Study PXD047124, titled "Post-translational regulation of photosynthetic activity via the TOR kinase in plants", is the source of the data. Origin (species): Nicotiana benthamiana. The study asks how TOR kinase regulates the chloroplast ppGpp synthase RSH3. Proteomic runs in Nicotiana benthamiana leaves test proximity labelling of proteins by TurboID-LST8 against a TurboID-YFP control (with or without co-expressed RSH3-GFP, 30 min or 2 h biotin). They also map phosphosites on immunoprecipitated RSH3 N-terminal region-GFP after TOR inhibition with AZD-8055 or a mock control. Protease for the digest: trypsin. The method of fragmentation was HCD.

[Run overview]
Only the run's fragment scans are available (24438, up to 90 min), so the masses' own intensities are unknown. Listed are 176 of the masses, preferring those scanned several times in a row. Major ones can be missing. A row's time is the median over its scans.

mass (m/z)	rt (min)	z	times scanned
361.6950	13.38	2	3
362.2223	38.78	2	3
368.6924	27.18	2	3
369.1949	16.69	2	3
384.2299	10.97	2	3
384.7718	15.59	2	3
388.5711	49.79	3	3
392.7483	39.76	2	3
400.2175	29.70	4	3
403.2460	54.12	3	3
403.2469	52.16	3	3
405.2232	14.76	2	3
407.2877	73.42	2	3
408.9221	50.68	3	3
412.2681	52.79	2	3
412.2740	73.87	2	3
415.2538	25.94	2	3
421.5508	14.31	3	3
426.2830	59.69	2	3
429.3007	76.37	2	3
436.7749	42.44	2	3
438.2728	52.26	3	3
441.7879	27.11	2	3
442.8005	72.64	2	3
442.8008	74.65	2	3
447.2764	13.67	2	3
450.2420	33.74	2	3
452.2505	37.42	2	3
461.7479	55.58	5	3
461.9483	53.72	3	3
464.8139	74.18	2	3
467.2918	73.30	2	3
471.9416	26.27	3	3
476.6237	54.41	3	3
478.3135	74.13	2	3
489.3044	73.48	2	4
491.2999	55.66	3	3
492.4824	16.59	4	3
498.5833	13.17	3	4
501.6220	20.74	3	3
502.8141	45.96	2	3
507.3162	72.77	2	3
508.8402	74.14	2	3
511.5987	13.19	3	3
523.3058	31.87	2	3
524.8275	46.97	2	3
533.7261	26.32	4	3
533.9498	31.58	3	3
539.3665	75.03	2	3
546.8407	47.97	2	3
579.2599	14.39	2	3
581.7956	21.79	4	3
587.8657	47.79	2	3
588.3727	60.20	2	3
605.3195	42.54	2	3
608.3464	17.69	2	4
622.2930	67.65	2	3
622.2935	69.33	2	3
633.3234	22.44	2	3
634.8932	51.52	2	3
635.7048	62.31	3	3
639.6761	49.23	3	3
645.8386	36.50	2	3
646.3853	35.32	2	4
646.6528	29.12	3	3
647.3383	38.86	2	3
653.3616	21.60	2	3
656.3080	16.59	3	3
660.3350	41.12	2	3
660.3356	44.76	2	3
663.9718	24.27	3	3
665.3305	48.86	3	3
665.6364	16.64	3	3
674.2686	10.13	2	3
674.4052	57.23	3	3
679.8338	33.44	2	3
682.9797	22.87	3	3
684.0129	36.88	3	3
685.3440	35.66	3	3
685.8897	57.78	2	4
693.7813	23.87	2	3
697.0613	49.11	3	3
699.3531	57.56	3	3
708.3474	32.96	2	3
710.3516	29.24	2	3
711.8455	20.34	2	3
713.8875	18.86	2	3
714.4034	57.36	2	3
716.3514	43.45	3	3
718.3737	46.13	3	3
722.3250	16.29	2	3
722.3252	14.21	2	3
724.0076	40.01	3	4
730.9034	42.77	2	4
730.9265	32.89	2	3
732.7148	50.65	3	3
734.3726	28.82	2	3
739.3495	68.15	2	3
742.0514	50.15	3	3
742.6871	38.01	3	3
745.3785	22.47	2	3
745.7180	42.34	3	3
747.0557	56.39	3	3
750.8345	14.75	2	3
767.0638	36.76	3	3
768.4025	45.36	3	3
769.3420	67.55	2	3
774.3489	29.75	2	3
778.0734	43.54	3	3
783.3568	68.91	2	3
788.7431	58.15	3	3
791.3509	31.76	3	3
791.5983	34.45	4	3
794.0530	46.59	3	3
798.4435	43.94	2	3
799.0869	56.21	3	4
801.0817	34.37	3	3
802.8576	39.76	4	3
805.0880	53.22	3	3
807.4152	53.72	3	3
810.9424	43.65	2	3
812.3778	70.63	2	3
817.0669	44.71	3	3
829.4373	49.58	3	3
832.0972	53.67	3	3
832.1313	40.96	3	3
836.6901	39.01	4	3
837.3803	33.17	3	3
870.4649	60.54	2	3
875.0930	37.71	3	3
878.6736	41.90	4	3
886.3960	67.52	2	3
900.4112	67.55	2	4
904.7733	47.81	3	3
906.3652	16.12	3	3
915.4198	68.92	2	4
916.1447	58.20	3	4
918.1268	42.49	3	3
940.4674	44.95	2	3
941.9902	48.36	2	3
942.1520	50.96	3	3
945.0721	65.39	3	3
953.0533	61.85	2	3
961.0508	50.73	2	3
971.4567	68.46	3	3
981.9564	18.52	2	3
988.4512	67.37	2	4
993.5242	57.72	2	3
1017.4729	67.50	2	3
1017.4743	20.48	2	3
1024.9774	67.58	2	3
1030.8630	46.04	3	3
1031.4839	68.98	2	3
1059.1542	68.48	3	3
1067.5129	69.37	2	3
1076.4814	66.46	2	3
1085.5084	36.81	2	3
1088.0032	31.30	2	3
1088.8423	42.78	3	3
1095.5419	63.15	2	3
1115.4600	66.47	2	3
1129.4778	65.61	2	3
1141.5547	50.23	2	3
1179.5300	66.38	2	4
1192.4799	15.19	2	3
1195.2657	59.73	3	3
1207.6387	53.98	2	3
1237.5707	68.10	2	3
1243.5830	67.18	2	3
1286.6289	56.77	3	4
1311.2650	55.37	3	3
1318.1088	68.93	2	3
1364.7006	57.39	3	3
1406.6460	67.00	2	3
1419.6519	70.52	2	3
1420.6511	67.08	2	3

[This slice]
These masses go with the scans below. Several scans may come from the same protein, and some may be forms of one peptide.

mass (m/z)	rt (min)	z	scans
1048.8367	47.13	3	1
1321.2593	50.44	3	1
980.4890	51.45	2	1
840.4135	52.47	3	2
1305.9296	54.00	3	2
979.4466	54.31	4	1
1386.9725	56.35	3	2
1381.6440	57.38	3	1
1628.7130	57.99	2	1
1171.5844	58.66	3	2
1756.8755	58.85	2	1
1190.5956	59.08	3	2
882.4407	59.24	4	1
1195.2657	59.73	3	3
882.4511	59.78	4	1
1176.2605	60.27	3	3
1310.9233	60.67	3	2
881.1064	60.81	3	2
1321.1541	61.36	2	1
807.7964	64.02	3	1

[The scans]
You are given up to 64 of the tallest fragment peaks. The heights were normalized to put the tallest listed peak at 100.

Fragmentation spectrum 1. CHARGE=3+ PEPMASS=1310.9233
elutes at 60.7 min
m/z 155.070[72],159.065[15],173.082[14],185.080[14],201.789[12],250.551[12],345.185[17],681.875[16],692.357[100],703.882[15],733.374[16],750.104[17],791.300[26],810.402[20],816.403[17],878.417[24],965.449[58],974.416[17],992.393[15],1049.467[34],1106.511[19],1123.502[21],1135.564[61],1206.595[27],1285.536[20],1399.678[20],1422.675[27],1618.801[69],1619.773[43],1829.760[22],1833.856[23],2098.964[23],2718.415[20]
Assignments:
692.36: y6
878.42: y8
965.45: y9
1135.56: y11
1206.60: y12
1422.68: y14
1049.47: y20^2
1123.50: b11
1399.68: b13
1833.86: b17
Possible sequences:
- YLGP(+15.99)FSGNSPSYLTGEFPGDYGWDTAGLSADPETFAK [very weak, 15%]
- YLGPFSGNSP(+15.99)SYLTGEFPGDYGWDTAGLSADPETFAK [very weak, 15%]
Too few site-determining ions to place the modification firmly.
Protein: a variant or close relative of Chlorophyll a-b binding protein 21, chloroplastic (CAB21, P27493, Nicotiana tabacum), if the peptide is right

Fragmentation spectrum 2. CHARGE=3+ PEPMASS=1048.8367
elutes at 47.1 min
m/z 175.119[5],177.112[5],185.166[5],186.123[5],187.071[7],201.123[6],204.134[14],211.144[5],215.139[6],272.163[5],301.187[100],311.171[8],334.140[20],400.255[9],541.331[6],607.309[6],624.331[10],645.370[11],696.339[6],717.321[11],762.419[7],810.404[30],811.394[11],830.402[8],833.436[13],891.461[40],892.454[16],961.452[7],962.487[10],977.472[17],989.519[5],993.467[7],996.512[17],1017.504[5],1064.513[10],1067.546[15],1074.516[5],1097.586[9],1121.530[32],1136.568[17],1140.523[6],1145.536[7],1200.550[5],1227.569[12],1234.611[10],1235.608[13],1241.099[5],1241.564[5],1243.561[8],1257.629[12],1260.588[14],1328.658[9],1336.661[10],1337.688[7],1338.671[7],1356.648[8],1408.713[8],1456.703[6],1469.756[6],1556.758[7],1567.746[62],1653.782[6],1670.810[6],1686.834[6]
Assignments:
204.13: y2
301.19: y3
400.26: y4
762.42: y7
833.44: y8
996.51: y9
1067.55: y10
1260.59: y23^2
624.33: b6
1074.52: b20^2
186.12: y2-H2O
1235.61: y11-H2O
811.39: y15-H2O^2
607.31: b6-NH3
Possible sequences:
- GPIENLFDHVADPVSNNAWAYATNFVPGK with an M+1 precursor [weak, 45%]
- GPIENLFDHVADPVSNN(+0.98)AWAYATNFVPGK [very weak, 20%]
- GPIENLFDHVADPVSN(+0.98)NAWAYATNFVPGK [very weak, 10%]
- GPIEN(+0.98)LFDHVADPVSNNAWAYATNFVPGK [very weak, 10%]
The extra dalton could be deamidation or an isotope peak.
Protein: a variant or close relative of Chlorophyll a-b binding protein 21, chloroplastic (CAB21, P27493, Nicotiana tabacum)

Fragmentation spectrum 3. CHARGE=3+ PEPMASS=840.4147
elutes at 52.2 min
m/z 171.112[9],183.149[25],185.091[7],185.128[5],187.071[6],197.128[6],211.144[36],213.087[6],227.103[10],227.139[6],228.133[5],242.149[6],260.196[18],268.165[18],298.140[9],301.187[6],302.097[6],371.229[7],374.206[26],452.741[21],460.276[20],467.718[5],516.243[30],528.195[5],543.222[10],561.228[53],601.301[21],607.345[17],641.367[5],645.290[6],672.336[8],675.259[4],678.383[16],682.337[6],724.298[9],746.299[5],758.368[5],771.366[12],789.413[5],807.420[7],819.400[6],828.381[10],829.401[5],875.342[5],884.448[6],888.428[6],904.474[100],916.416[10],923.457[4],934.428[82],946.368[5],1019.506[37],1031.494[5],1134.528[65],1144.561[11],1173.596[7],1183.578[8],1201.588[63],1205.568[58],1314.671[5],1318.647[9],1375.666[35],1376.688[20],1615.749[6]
Assignments:
260.20: y2
460.28: y4
607.35: y5
678.38: y6
807.42: y7
904.47: y8
452.74: y8^2
1019.51: y9
1134.53: y10
1205.57: y11
1318.65: y12
1375.67: y13
211.14: b2
374.21: b3
672.34: b7
819.40: b8
934.43: b9
1031.49: b10
1144.56: b11
1201.59: b12
1314.67: b13
1615.75: b16
371.23: y3-H2O
789.41: y7-H2O
916.42: b9-H2O
1183.58: b12-H2O
183.15: a2
1173.60: a12
171.11: int(LG)
185.09: int(DP-CO)
185.13: int(LA)
187.07: int(AD)
213.09: int(DP)
227.10: int(PE)
242.15: int(GLA)
268.17: int(PLG)
298.14: int(PEA)
302.10: int(ADD)
516.24: int(PEAFA)
561.23: int(PGGSFD)
645.29: int(PEAFAE)
Possible sequences:
- PLYPGGSFDPLGLADDPEAFAELK [very strong, 99%]
Protein: a variant or close relative of Chlorophyll a-b binding protein 21, chloroplastic (CAB21, P27493, Nicotiana tabacum)

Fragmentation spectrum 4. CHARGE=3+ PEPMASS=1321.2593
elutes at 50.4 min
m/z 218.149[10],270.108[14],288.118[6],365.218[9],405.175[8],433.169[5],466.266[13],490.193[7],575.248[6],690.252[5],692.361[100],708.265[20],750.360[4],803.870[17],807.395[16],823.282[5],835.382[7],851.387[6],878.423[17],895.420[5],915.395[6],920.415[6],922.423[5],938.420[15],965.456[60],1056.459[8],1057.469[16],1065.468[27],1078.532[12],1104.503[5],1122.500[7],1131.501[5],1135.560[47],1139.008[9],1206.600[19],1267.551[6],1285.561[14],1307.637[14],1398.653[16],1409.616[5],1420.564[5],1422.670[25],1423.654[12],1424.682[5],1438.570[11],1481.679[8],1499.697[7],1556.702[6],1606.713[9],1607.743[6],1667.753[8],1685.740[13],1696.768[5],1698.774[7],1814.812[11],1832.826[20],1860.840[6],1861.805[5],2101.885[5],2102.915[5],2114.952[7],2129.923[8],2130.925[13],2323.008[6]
Assignments:
218.15: y2
365.22: y3
466.27: y4
692.36: y6
807.40: y7
878.42: y8
965.46: y9
1078.53: y10
1135.56: y11
1206.60: y12
1307.64: y13
1422.67: y14
1860.84: y17
2129.92: y20
1065.47: y20^2
1139.01: y21^2
1814.81: y34^2
851.39: b8
938.42: b9
1122.50: b11
1285.56: b12
1398.65: b13
1499.70: b14
1556.70: b15
1685.74: b16
1832.83: b17
1056.46: y20-H2O^2
920.42: b9-H2O
1104.50: b11-H2O
1267.55: b12-H2O
1481.68: b14-H2O
1667.75: b16-H2O
270.11: int(PGD)
288.12: int(TGE)
433.17: int(PGDY)
490.19: int(PGDYG)
708.27: int(PGDYGW(+31.99))
2130.93: y20 13C
Possible sequences:
- YLGPFSGESPSYLTGEFPGDYGW(+31.99)DTAGLSADPETFAK [strong, 85%]
Protein: Chlorophyll a-b binding protein 21, chloroplastic (CAB21, P27493, Nicotiana tabacum) (or a close relative)

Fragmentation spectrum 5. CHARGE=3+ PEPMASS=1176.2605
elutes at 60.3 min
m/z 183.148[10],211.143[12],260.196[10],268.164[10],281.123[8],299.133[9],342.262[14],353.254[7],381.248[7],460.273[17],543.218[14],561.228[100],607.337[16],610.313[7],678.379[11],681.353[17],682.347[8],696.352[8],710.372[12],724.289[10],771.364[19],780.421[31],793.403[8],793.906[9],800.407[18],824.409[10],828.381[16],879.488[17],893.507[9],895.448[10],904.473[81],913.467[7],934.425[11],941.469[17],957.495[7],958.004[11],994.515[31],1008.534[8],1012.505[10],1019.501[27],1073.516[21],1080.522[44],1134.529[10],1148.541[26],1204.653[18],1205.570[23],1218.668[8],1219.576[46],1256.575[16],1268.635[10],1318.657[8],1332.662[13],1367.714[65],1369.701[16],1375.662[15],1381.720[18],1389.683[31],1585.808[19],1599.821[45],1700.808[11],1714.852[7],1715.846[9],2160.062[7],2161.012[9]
Assignments: none
Possible sequences: none found

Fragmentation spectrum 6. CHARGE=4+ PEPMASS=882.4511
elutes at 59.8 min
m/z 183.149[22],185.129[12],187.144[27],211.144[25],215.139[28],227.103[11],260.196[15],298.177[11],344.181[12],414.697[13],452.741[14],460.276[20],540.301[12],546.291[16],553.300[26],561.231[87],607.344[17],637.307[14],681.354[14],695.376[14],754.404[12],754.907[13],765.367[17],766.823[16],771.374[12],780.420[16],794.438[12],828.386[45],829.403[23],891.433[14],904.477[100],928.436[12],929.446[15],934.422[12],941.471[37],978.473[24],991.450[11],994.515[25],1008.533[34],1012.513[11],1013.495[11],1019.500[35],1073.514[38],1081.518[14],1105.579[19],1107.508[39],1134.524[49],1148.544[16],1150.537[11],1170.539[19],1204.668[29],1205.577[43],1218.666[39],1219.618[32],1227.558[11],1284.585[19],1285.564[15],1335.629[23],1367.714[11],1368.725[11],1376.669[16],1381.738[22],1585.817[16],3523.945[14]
Assignments: none
Possible sequences: no confident match

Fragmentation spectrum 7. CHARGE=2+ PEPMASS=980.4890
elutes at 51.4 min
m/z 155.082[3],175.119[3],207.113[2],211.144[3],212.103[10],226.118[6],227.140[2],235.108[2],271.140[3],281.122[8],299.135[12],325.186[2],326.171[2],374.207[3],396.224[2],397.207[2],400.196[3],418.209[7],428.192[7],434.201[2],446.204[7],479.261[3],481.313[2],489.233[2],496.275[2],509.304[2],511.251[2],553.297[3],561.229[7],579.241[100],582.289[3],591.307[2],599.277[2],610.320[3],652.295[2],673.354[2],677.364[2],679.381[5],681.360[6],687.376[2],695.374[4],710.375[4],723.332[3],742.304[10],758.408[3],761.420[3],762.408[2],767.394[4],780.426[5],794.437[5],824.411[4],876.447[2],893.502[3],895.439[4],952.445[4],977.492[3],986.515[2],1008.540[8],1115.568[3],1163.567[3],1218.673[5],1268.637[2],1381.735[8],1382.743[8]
Assignments:
579.24: y6
742.30: y7
952.45: y9
396.22: b5
509.30: b6
695.37: b8
794.44: b9
893.50: b10
1008.54: b11
1218.67: b13
1381.74: b14
561.23: y6-H2O
677.36: b8-H2O
481.31: a6
155.08: int(GP)
207.11: int(SF-CO)
211.14: int(PL)
212.10: int(GGP)
235.11: int(SF)
299.14: int(PGGS)
325.19: int(GGPL)
326.17: int(DPL)
374.21: int(PLY)
397.21: int(PLGE)
446.20: int(PGGSF)
489.23: int(DPLY)
496.28: int(PLGEV)
1382.74: b14 13C
Possible sequences:
- IAGGPLGEVVDPLYPGGSFD [strong, 90%]
Protein: a variant or close relative of Chlorophyll a-b binding protein 21, chloroplastic (CAB21, P27493, Nicotiana tabacum)

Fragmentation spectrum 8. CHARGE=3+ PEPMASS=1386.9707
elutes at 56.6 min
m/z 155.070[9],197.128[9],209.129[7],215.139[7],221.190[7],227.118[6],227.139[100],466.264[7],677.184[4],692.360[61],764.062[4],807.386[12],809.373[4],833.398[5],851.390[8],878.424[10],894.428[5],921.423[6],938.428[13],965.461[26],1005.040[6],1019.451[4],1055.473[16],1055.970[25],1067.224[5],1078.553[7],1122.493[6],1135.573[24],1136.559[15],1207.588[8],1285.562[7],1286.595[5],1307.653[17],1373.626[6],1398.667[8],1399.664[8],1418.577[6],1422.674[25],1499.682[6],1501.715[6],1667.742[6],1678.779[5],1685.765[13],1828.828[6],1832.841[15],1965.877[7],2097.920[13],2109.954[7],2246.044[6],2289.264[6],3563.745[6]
Assignments:
466.26: y4
692.36: y6
807.39: y7
878.42: y8
965.46: y9
1135.57: y11
1307.65: y13
1422.67: y14
833.40: y16^2
1828.83: y17
2097.92: y20
1078.55: b10
1667.74: y32-H2O^2
Possible sequences:
- VKYLGPFSGESPSYLTGEFPGDYGWDTAGLSADPETFAK with an M+2 precursor [strong, 90%]
Protein: Chlorophyll a-b binding protein 21, chloroplastic (CAB21, P27493, Nicotiana tabacum) (or a close relative)

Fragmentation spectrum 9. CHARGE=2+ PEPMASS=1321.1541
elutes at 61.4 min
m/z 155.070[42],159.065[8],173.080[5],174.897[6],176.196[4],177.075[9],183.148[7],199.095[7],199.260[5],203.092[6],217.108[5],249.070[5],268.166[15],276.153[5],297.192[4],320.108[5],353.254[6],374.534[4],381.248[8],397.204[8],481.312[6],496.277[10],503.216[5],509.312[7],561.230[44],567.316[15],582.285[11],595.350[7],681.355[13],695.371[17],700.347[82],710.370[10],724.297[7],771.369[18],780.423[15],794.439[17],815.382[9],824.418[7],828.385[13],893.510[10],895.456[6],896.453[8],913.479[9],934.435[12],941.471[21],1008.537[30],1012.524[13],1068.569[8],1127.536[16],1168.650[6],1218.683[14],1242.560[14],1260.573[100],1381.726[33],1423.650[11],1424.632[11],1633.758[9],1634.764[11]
Compared with scan 7, the neutral mass is about 681.33 Da heavier. The peaks in common include that scan's b6, b8, b9, b10, b11, b13 and b14. Moved by the same mass: scan 7's y6 to 1260.57 (y13 here), y7 to 1423.65 (y14 here), y9 to 1633.76 (y16 here).
Assignments:
249.07: y2
320.11: y3
700.35: y7
815.38: y8
1260.57: y13
1423.65: y14
1633.76: y16
509.31: b6
695.37: b8
794.44: b9
893.51: b10
1008.54: b11
1218.68: b13
1381.73: b14
1242.56: y13-H2O
481.31: a6
268.17: int(GPL)
381.25: int(PLGL)
496.28: int(PLGEV)
561.23: int(PGGSFD)
567.32: int(PLGLAD)
1634.76: y16 13C
Possible sequences:
- IAGGPLGEVVDPLYPGGSFDPLGLADD [strong, 90%]
Protein: a variant or close relative of Chlorophyll a-b binding protein 21, chloroplastic (CAB21, P27493, Nicotiana tabacum)

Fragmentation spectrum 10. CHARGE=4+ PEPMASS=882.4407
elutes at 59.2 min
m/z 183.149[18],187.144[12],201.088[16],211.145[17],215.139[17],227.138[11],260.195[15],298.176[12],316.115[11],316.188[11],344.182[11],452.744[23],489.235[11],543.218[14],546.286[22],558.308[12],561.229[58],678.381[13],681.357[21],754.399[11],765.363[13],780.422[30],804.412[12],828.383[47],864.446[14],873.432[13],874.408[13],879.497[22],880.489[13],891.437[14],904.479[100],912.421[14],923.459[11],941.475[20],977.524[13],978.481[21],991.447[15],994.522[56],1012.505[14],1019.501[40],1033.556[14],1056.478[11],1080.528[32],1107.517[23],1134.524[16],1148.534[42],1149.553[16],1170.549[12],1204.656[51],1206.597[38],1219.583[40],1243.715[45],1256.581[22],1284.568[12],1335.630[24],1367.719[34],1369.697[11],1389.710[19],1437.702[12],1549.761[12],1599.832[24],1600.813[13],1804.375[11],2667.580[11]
Assignments:
260.20: y2
678.38: y6
904.48: y8
452.74: y8^2
1019.50: y9
1148.53: y10
1219.58: y11
1389.71: y13
1599.83: y15
1080.53: y21^2
681.36: b8
780.42: b9
879.50: b10
994.52: b11
1204.66: b13
1367.72: b14
183.15: int(PL-CO)
201.09: int(AE)
211.15: int(PL)
316.12: int(AED)
489.24: int(DPLY)
561.23: int(PGGSFD)
Possible sequences:
- VAGGPLGEVVDPLYPGGSFDPLGLAEDPEAFAELK [strong, 90%]
Protein: Chlorophyll a-b binding protein 21, chloroplastic (CAB21, P27493, Nicotiana tabacum) (or a close relative)

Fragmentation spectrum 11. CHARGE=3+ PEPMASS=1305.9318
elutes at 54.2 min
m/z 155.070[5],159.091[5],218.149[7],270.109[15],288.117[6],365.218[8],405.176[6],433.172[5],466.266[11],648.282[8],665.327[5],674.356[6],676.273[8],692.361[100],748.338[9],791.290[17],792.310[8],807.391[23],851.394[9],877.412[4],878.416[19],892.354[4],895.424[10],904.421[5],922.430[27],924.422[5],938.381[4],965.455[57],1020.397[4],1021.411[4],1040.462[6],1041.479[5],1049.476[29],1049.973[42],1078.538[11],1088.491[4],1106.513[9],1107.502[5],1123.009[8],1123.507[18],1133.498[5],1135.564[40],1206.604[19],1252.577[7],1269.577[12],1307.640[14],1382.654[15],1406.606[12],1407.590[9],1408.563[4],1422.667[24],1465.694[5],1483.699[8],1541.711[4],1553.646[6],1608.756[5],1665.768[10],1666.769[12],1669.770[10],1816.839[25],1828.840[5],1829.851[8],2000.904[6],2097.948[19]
Assignments:
218.15: y2
365.22: y3
466.27: y4
692.36: y6
807.39: y7
878.42: y8
965.46: y9
1078.54: y10
1135.56: y11
1206.60: y12
1307.64: y13
1422.67: y14
1608.76: y15
1665.77: y16
1828.84: y17
2000.90: y19
2097.95: y20
1049.48: y20^2
1123.01: y21^2
665.33: b6
1107.50: b11
1541.71: b15
674.36: y6-H2O
1040.46: y20-H2O^2
1252.58: b12-H2O
270.11: int(PGD)
288.12: int(TGE)
433.17: int(PGDY)
676.27: int(PGDYGW)
159.09: imm W
1049.97: y20^2 13C
1123.51: y21^2 13C
1666.77: y16 13C
1829.85: y17 13C
Possible sequences:
- YLGPFSGNSPSYLTGEFPGDYGWDTAGLSADPETFAK with an M+1 precursor [moderate, 65%]
- YLGPFSGDSPSYLTGEFPGDYGWDTAGLSADPETFAK [very weak, 20%]
Different peptides fit this precursor.
Protein: a variant or close relative of Chlorophyll a-b binding protein 21, chloroplastic (CAB21, P27493, Nicotiana tabacum), if the peptide is right

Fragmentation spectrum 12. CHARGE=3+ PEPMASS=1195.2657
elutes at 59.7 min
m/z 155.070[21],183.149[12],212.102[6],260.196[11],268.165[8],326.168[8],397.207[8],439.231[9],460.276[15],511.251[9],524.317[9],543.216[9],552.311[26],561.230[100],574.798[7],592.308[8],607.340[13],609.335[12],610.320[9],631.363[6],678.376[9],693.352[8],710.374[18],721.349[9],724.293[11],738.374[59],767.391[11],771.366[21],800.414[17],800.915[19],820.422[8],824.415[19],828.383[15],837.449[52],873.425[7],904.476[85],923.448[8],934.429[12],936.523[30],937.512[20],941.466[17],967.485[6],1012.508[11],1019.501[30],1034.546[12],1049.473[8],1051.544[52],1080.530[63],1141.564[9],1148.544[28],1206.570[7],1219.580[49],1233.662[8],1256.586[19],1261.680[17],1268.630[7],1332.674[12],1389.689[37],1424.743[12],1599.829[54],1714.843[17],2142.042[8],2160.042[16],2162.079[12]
Assignments:
260.20: y2
460.28: y4
607.34: y5
678.38: y6
904.48: y8
1019.50: y9
1148.54: y10
1219.58: y11
1332.67: y12
1389.69: y13
1599.83: y15
800.41: y15^2
1714.84: y16
2160.04: y21
1080.53: y21^2
439.23: b5
552.31: b6
609.34: b7
738.37: b8
837.45: b9
936.52: b10
1051.54: b11
1261.68: b13
1424.74: b14
2142.04: y21-H2O
524.32: a6
212.10: int(GGP)
268.17: int(GPL)
326.17: int(DPL)
397.21: int(PLGE)
561.23: int(PGGSFD)
800.92: y15^2 13C
Possible sequences:
- (+57.02)-VAGGPLGEVVDPLYPGGSFDPLGLAEDPEAFAELK [weak, 50%]
Protein: Chlorophyll a-b binding protein 21, chloroplastic (CAB21, P27493, Nicotiana tabacum) (or a close relative), if the peptide is right

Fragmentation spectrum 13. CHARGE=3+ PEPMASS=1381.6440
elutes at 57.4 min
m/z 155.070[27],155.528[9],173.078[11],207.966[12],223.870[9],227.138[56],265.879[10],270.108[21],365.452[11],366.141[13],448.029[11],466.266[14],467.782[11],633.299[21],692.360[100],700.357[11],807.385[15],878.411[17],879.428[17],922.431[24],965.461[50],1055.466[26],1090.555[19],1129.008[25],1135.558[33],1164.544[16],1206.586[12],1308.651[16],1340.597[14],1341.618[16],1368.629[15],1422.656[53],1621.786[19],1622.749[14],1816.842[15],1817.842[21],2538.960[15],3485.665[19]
Assignments:
466.27: y4
692.36: y6
807.39: y7
878.41: y8
965.46: y9
1135.56: y11
1206.59: y12
1422.66: y14
270.11: int(PGD)
Possible sequences:
- VKYLGPFSGDSPSYLTGEFPGDYGWDTAGLSADPETFAK [weak, 60%]

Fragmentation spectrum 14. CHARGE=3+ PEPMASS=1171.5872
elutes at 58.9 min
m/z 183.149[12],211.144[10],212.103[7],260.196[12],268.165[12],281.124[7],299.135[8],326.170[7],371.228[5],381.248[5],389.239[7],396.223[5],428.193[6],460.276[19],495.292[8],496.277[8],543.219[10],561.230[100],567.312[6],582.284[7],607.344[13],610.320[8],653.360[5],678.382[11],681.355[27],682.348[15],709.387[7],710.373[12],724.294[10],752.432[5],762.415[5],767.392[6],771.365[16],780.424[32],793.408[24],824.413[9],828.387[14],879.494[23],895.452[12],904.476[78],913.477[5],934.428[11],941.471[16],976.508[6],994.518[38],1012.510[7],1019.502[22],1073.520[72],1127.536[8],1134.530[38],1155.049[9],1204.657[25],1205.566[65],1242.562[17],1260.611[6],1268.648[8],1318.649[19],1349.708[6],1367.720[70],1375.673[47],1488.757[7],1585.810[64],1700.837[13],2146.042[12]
Against scan 3, the neutral mass is about 993.52 Da heavier. Recurring here: scan 3's y5, y6, y8, y9, y10, y11, y12 and y13. Moved by the same mass: scan 3's b2 to 1204.66 (b13 here), b3 to 1367.72 (b14 here).
Assignments:
260.20: y2
389.24: y3
460.28: y4
607.34: y5
678.38: y6
904.48: y8
1019.50: y9
1134.53: y10
1205.57: y11
1318.65: y12
1375.67: y13
1488.76: y14
1585.81: y15
793.41: y15^2
1700.84: y16
2146.04: y21
1073.52: y21^2
1155.05: y22^2
495.29: b6
681.36: b8
780.42: b9
879.49: b10
994.52: b11
1204.66: b13
1367.72: b14
371.23: y3-H2O
762.42: b9-H2O
976.51: b11-H2O
1349.71: b14-H2O
653.36: a8
752.43: a9
183.15: int(PL-CO)
211.14: int(PL)
212.10: int(GGP)
268.17: int(GPL)
299.14: int(PGGS)
326.17: int(DPL)
381.25: int(PLGL)
496.28: int(PLGEV)
561.23: int(PGGSFD)
567.31: int(PLGLAD)
Possible sequences:
- VAGGPLGEVVDPLYPGGSFDPLGLADDPEAFAELK [very strong, 99%]
Protein: a variant or close relative of Chlorophyll a-b binding protein 21, chloroplastic (CAB21, P27493, Nicotiana tabacum)

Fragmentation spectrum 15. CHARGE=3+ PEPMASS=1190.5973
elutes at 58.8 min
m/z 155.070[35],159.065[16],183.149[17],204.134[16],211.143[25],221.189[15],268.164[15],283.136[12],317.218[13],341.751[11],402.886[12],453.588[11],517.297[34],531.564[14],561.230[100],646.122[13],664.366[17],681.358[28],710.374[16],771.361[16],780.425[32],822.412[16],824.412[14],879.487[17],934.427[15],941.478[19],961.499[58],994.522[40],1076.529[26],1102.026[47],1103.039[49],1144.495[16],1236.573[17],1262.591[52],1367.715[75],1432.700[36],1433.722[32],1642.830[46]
Assignments: none
Possible sequences: no reliable match

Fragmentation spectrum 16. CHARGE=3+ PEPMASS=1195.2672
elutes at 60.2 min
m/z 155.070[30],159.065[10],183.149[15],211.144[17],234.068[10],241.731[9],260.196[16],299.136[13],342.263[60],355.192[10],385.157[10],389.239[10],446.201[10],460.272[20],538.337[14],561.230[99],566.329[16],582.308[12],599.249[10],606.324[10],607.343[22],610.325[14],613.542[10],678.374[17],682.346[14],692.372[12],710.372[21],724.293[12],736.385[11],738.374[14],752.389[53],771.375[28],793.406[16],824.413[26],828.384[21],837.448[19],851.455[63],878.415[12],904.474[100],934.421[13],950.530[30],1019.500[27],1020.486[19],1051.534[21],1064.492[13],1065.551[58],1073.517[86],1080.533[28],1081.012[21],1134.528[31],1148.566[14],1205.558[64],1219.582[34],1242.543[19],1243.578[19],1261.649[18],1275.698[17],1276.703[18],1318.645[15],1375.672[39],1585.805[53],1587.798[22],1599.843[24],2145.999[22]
Against scan 3, the neutral mass is about 1064.56 Da heavier. Shared peaks include that scan's y5, y6, y8, y9, y10, y11, y12 and y13. Shifted by that mass: that scan's b2 to 1275.70 (b13 here).
Assignments:
260.20: y2
389.24: y3
460.27: y4
607.34: y5
678.37: y6
904.47: y8
1019.50: y9
1134.53: y10
1205.56: y11
1318.65: y12
1375.67: y13
1585.81: y15
793.41: y15^2
1073.52: y21^2
566.33: b6
752.39: b8
851.46: b9
950.53: b10
1065.55: b11
1275.70: b13
183.15: int(PL-CO)
211.14: int(PL)
299.14: int(PGGS)
446.20: int(PGGSF)
561.23: int(PGGSFD)
1276.70: b13 13C
Possible sequences:
- (+57.02)-IAGGPLGEVVDPLYPGGSFDPLGLADDPEAFAELK [weak, 55%]
Protein: a variant or close relative of Chlorophyll a-b binding protein 21, chloroplastic (CAB21, P27493, Nicotiana tabacum), if the peptide is right

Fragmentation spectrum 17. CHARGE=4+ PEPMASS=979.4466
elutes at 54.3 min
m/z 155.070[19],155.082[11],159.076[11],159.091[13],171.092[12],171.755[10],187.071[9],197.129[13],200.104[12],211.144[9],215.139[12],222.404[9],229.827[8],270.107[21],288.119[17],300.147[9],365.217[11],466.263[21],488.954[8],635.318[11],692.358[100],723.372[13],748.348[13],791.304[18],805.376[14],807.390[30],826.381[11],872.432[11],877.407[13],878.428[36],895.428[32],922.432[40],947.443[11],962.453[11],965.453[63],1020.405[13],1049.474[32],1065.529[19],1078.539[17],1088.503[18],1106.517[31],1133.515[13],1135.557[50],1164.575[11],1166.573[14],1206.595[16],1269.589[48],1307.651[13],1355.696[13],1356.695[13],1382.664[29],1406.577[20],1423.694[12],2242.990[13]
Assignments: none
Possible sequences: unassigned

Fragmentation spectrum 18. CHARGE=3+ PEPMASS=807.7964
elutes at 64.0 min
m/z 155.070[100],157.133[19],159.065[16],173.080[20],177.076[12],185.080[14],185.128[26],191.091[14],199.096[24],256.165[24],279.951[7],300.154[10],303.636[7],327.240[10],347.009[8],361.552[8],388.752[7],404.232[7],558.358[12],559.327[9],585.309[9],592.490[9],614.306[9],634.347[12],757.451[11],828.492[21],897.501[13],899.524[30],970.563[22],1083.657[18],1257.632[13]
Assignments:
558.36: y6
757.45: y8
828.49: y9
899.52: y10
970.56: y11
1083.66: y12
185.13: b2
256.17: b3
897.50: b10
327.24: y3-H2O
157.13: a2
300.15: int(VAE)
Possible sequences:
- AIAVAEATAVVAEAAIAAAQAAAAVVK [strong, 90%]
Protein: Protein IQ-DOMAIN 14 (LOC107806899, A0A1S4BCV0, Nicotiana tabacum)

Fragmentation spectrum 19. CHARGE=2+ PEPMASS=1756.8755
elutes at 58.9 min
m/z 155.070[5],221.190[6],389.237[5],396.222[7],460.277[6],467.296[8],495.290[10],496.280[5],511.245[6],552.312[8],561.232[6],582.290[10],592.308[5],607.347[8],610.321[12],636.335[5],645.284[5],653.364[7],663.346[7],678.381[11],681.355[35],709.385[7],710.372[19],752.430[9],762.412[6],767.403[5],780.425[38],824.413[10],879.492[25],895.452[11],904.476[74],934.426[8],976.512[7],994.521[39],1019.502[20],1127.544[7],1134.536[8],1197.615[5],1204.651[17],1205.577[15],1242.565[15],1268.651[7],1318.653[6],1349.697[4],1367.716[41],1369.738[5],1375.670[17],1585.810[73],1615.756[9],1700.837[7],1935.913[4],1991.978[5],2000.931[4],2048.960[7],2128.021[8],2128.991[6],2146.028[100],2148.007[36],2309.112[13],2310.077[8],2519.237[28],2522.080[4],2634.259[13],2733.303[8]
Same neutral mass as scan 14, at another charge and at about the same time. Shared peaks include that scan's y9, y10, y11, y12, y13, y15, y16 and y21.
Assignments:
389.24: y3
460.28: y4
607.35: y5
678.38: y6
904.48: y8
1019.50: y9
1134.54: y10
1205.58: y11
1318.65: y12
1375.67: y13
1585.81: y15
1700.84: y16
1991.98: y19
2048.96: y20
2146.03: y21
2309.11: y22
2519.24: y24
2634.26: y25
2733.30: y26
495.29: b6
552.31: b7
681.36: b8
780.43: b9
879.49: b10
994.52: b11
1204.65: b13
1367.72: b14
2128.02: y21-H2O
2128.99: y21-NH3
663.35: b8-H2O
762.41: b9-H2O
976.51: b11-H2O
1349.70: b14-H2O
467.30: a6
653.36: a8
752.43: a9
561.23: int(PGGSFD)
645.28: int(PEAFAE)
Possible sequences:
- VAGGPLGEVVDPLYPGGSFDPLGLADDPEAFAELK [very strong, 99%]
Protein: a variant or close relative of Chlorophyll a-b binding protein 21, chloroplastic (CAB21, P27493, Nicotiana tabacum)

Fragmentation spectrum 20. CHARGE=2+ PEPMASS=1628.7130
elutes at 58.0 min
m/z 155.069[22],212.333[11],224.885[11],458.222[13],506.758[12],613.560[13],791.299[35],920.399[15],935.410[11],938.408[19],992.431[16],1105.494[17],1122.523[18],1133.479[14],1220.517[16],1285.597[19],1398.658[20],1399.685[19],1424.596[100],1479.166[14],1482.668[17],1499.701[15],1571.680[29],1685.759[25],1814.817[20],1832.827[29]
Compared with scan 4, this peptide measures about 705.34 Da lighter. The peaks in common include that scan's b9, b11, b13, b14, b16 and b17. Moved by the same mass: scan 4's y20 to 1424.60 (y14 here).
Assignments:
935.41: y9
992.43: y10
1424.60: y14
1571.68: y15
938.41: b9
1122.52: b11
1285.60: b12
1398.66: b13
1499.70: b14
1685.76: b16
1832.83: b17
920.40: b9-H2O
1814.82: b17-H2O
Possible sequences:
- YLGPFSGESPSYLTGEFPGDYGWDTAGLSAD [strong, 90%]
Protein: Chlorophyll a-b binding protein 21, chloroplastic (CAB21, P27493, Nicotiana tabacum) (or a close relative)

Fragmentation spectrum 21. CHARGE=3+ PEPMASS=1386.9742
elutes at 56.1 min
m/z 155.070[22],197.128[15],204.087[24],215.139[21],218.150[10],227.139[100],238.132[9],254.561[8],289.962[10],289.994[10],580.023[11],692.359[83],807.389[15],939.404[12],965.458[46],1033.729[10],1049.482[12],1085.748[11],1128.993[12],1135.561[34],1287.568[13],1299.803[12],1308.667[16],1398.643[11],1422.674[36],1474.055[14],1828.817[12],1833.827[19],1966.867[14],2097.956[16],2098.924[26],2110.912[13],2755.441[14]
Assignments:
218.15: y2
692.36: y6
807.39: y7
965.46: y9
1135.56: y11
1422.67: y14
1828.82: y17
2097.96: y20
1049.48: y20^2
Possible sequences:
- VKYLGPFSGESPSYLTGEFPGDYGWDTAGLSADPETFAK with an M+2 precursor [weak, 60%]
Protein: Chlorophyll a-b binding protein 21, chloroplastic (CAB21, P27493, Nicotiana tabacum) (or a close relative), if the peptide is right

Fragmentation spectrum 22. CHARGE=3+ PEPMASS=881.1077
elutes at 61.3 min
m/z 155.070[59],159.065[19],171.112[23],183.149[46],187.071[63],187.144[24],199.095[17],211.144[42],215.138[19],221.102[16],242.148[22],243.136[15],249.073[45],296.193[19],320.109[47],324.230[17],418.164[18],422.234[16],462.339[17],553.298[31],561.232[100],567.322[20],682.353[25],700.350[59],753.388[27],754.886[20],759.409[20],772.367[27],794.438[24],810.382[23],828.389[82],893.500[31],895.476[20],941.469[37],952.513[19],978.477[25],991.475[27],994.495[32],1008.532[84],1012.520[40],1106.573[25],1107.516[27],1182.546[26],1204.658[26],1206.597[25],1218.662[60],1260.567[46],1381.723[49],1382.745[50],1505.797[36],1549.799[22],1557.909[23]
The same neutral mass as scan 9, in a different charge state and at about the same time. The peaks in common include that scan's b10, b11, b13, b14, y2, y3, y7 and y13.
Assignments:
249.07: y2
320.11: y3
700.35: y7
1260.57: y13
242.15: b3
794.44: b9
893.50: b10
1008.53: b11
1218.66: b13
1381.72: b14
682.35: y7-H2O
Possible sequences:
- IAGGPLGEVVDPLYPGGSFDPLGLADD [strong, 90%]
Protein: a variant or close relative of Chlorophyll a-b binding protein 21, chloroplastic (CAB21, P27493, Nicotiana tabacum)

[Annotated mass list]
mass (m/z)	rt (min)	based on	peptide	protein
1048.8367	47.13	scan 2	GPIENLFDHVADPVSNNAWAYATNFVPGK with an M+1 precursor (uncertain)	a variant or close relative of CAB21
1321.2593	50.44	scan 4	YLGPFSGESPSYLTGEFPGDYGW(+31.99)DTAGLSADPETFAK	CAB21 (or a close relative)
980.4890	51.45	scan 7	IAGGPLGEVVDPLYPGGSFD	a variant or close relative of CAB21
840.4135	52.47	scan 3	PLYPGGSFDPLGLADDPEAFAELK	a variant or close relative of CAB21
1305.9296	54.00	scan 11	YLGPFSGNSPSYLTGEFPGDYGWDTAGLSADPETFAK with an M+1 precursor (uncertain)	a variant or close relative of CAB21, if the peptide is right
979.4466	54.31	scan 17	no label	-
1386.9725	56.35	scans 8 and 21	VKYLGPFSGESPSYLTGEFPGDYGWDTAGLSADPETFAK with an M+2 precursor	CAB21 (or a close relative)
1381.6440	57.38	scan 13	VKYLGPFSGDSPSYLTGEFPGDYGWDTAGLSADPETFAK (uncertain)	-
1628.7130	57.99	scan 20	YLGPFSGESPSYLTGEFPGDYGWDTAGLSAD	CAB21 (or a close relative)
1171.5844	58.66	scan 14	VAGGPLGEVVDPLYPGGSFDPLGLADDPEAFAELK	a variant or close relative of CAB21
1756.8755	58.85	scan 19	VAGGPLGEVVDPLYPGGSFDPLGLADDPEAFAELK	a variant or close relative of CAB21
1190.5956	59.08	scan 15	no label	-
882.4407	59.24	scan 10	VAGGPLGEVVDPLYPGGSFDPLGLAEDPEAFAELK	CAB21 (or a close relative)
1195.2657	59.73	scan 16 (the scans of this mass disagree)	(+57.02)-IAGGPLGEVVDPLYPGGSFDPLGLADDPEAFAELK (uncertain)	a variant or close relative of CAB21, if the peptide is right
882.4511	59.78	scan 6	no label	-
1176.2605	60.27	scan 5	no label	-
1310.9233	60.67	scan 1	YLGP(+15.99)FSGNSPSYLTGEFPGDYGWDTAGLSADPETFAK (only a guess)	a variant or close relative of CAB21, if the peptide is right
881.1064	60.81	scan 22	IAGGPLGEVVDPLYPGGSFDPLGLADD	a variant or close relative of CAB21
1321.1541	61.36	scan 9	IAGGPLGEVVDPLYPGGSFDPLGLADD	a variant or close relative of CAB21
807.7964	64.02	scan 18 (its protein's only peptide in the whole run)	AIAVAEATAVVAEAAIAAAQAAAAVVK	Protein IQ-DOMAIN 14 (A0A1S4BCV0) (rests on one peptide)

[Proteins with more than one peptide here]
- Scans 2, 3, 4, 7, 8, 9, 10, 14, 19, 20 and 22: 9 peptides of Chlorophyll a-b binding protein 21, chloroplastic (CAB21, P27493, Nicotiana tabacum) or of its close relatives. Scans 1, 11, 12, 16 and 21 may belong here too.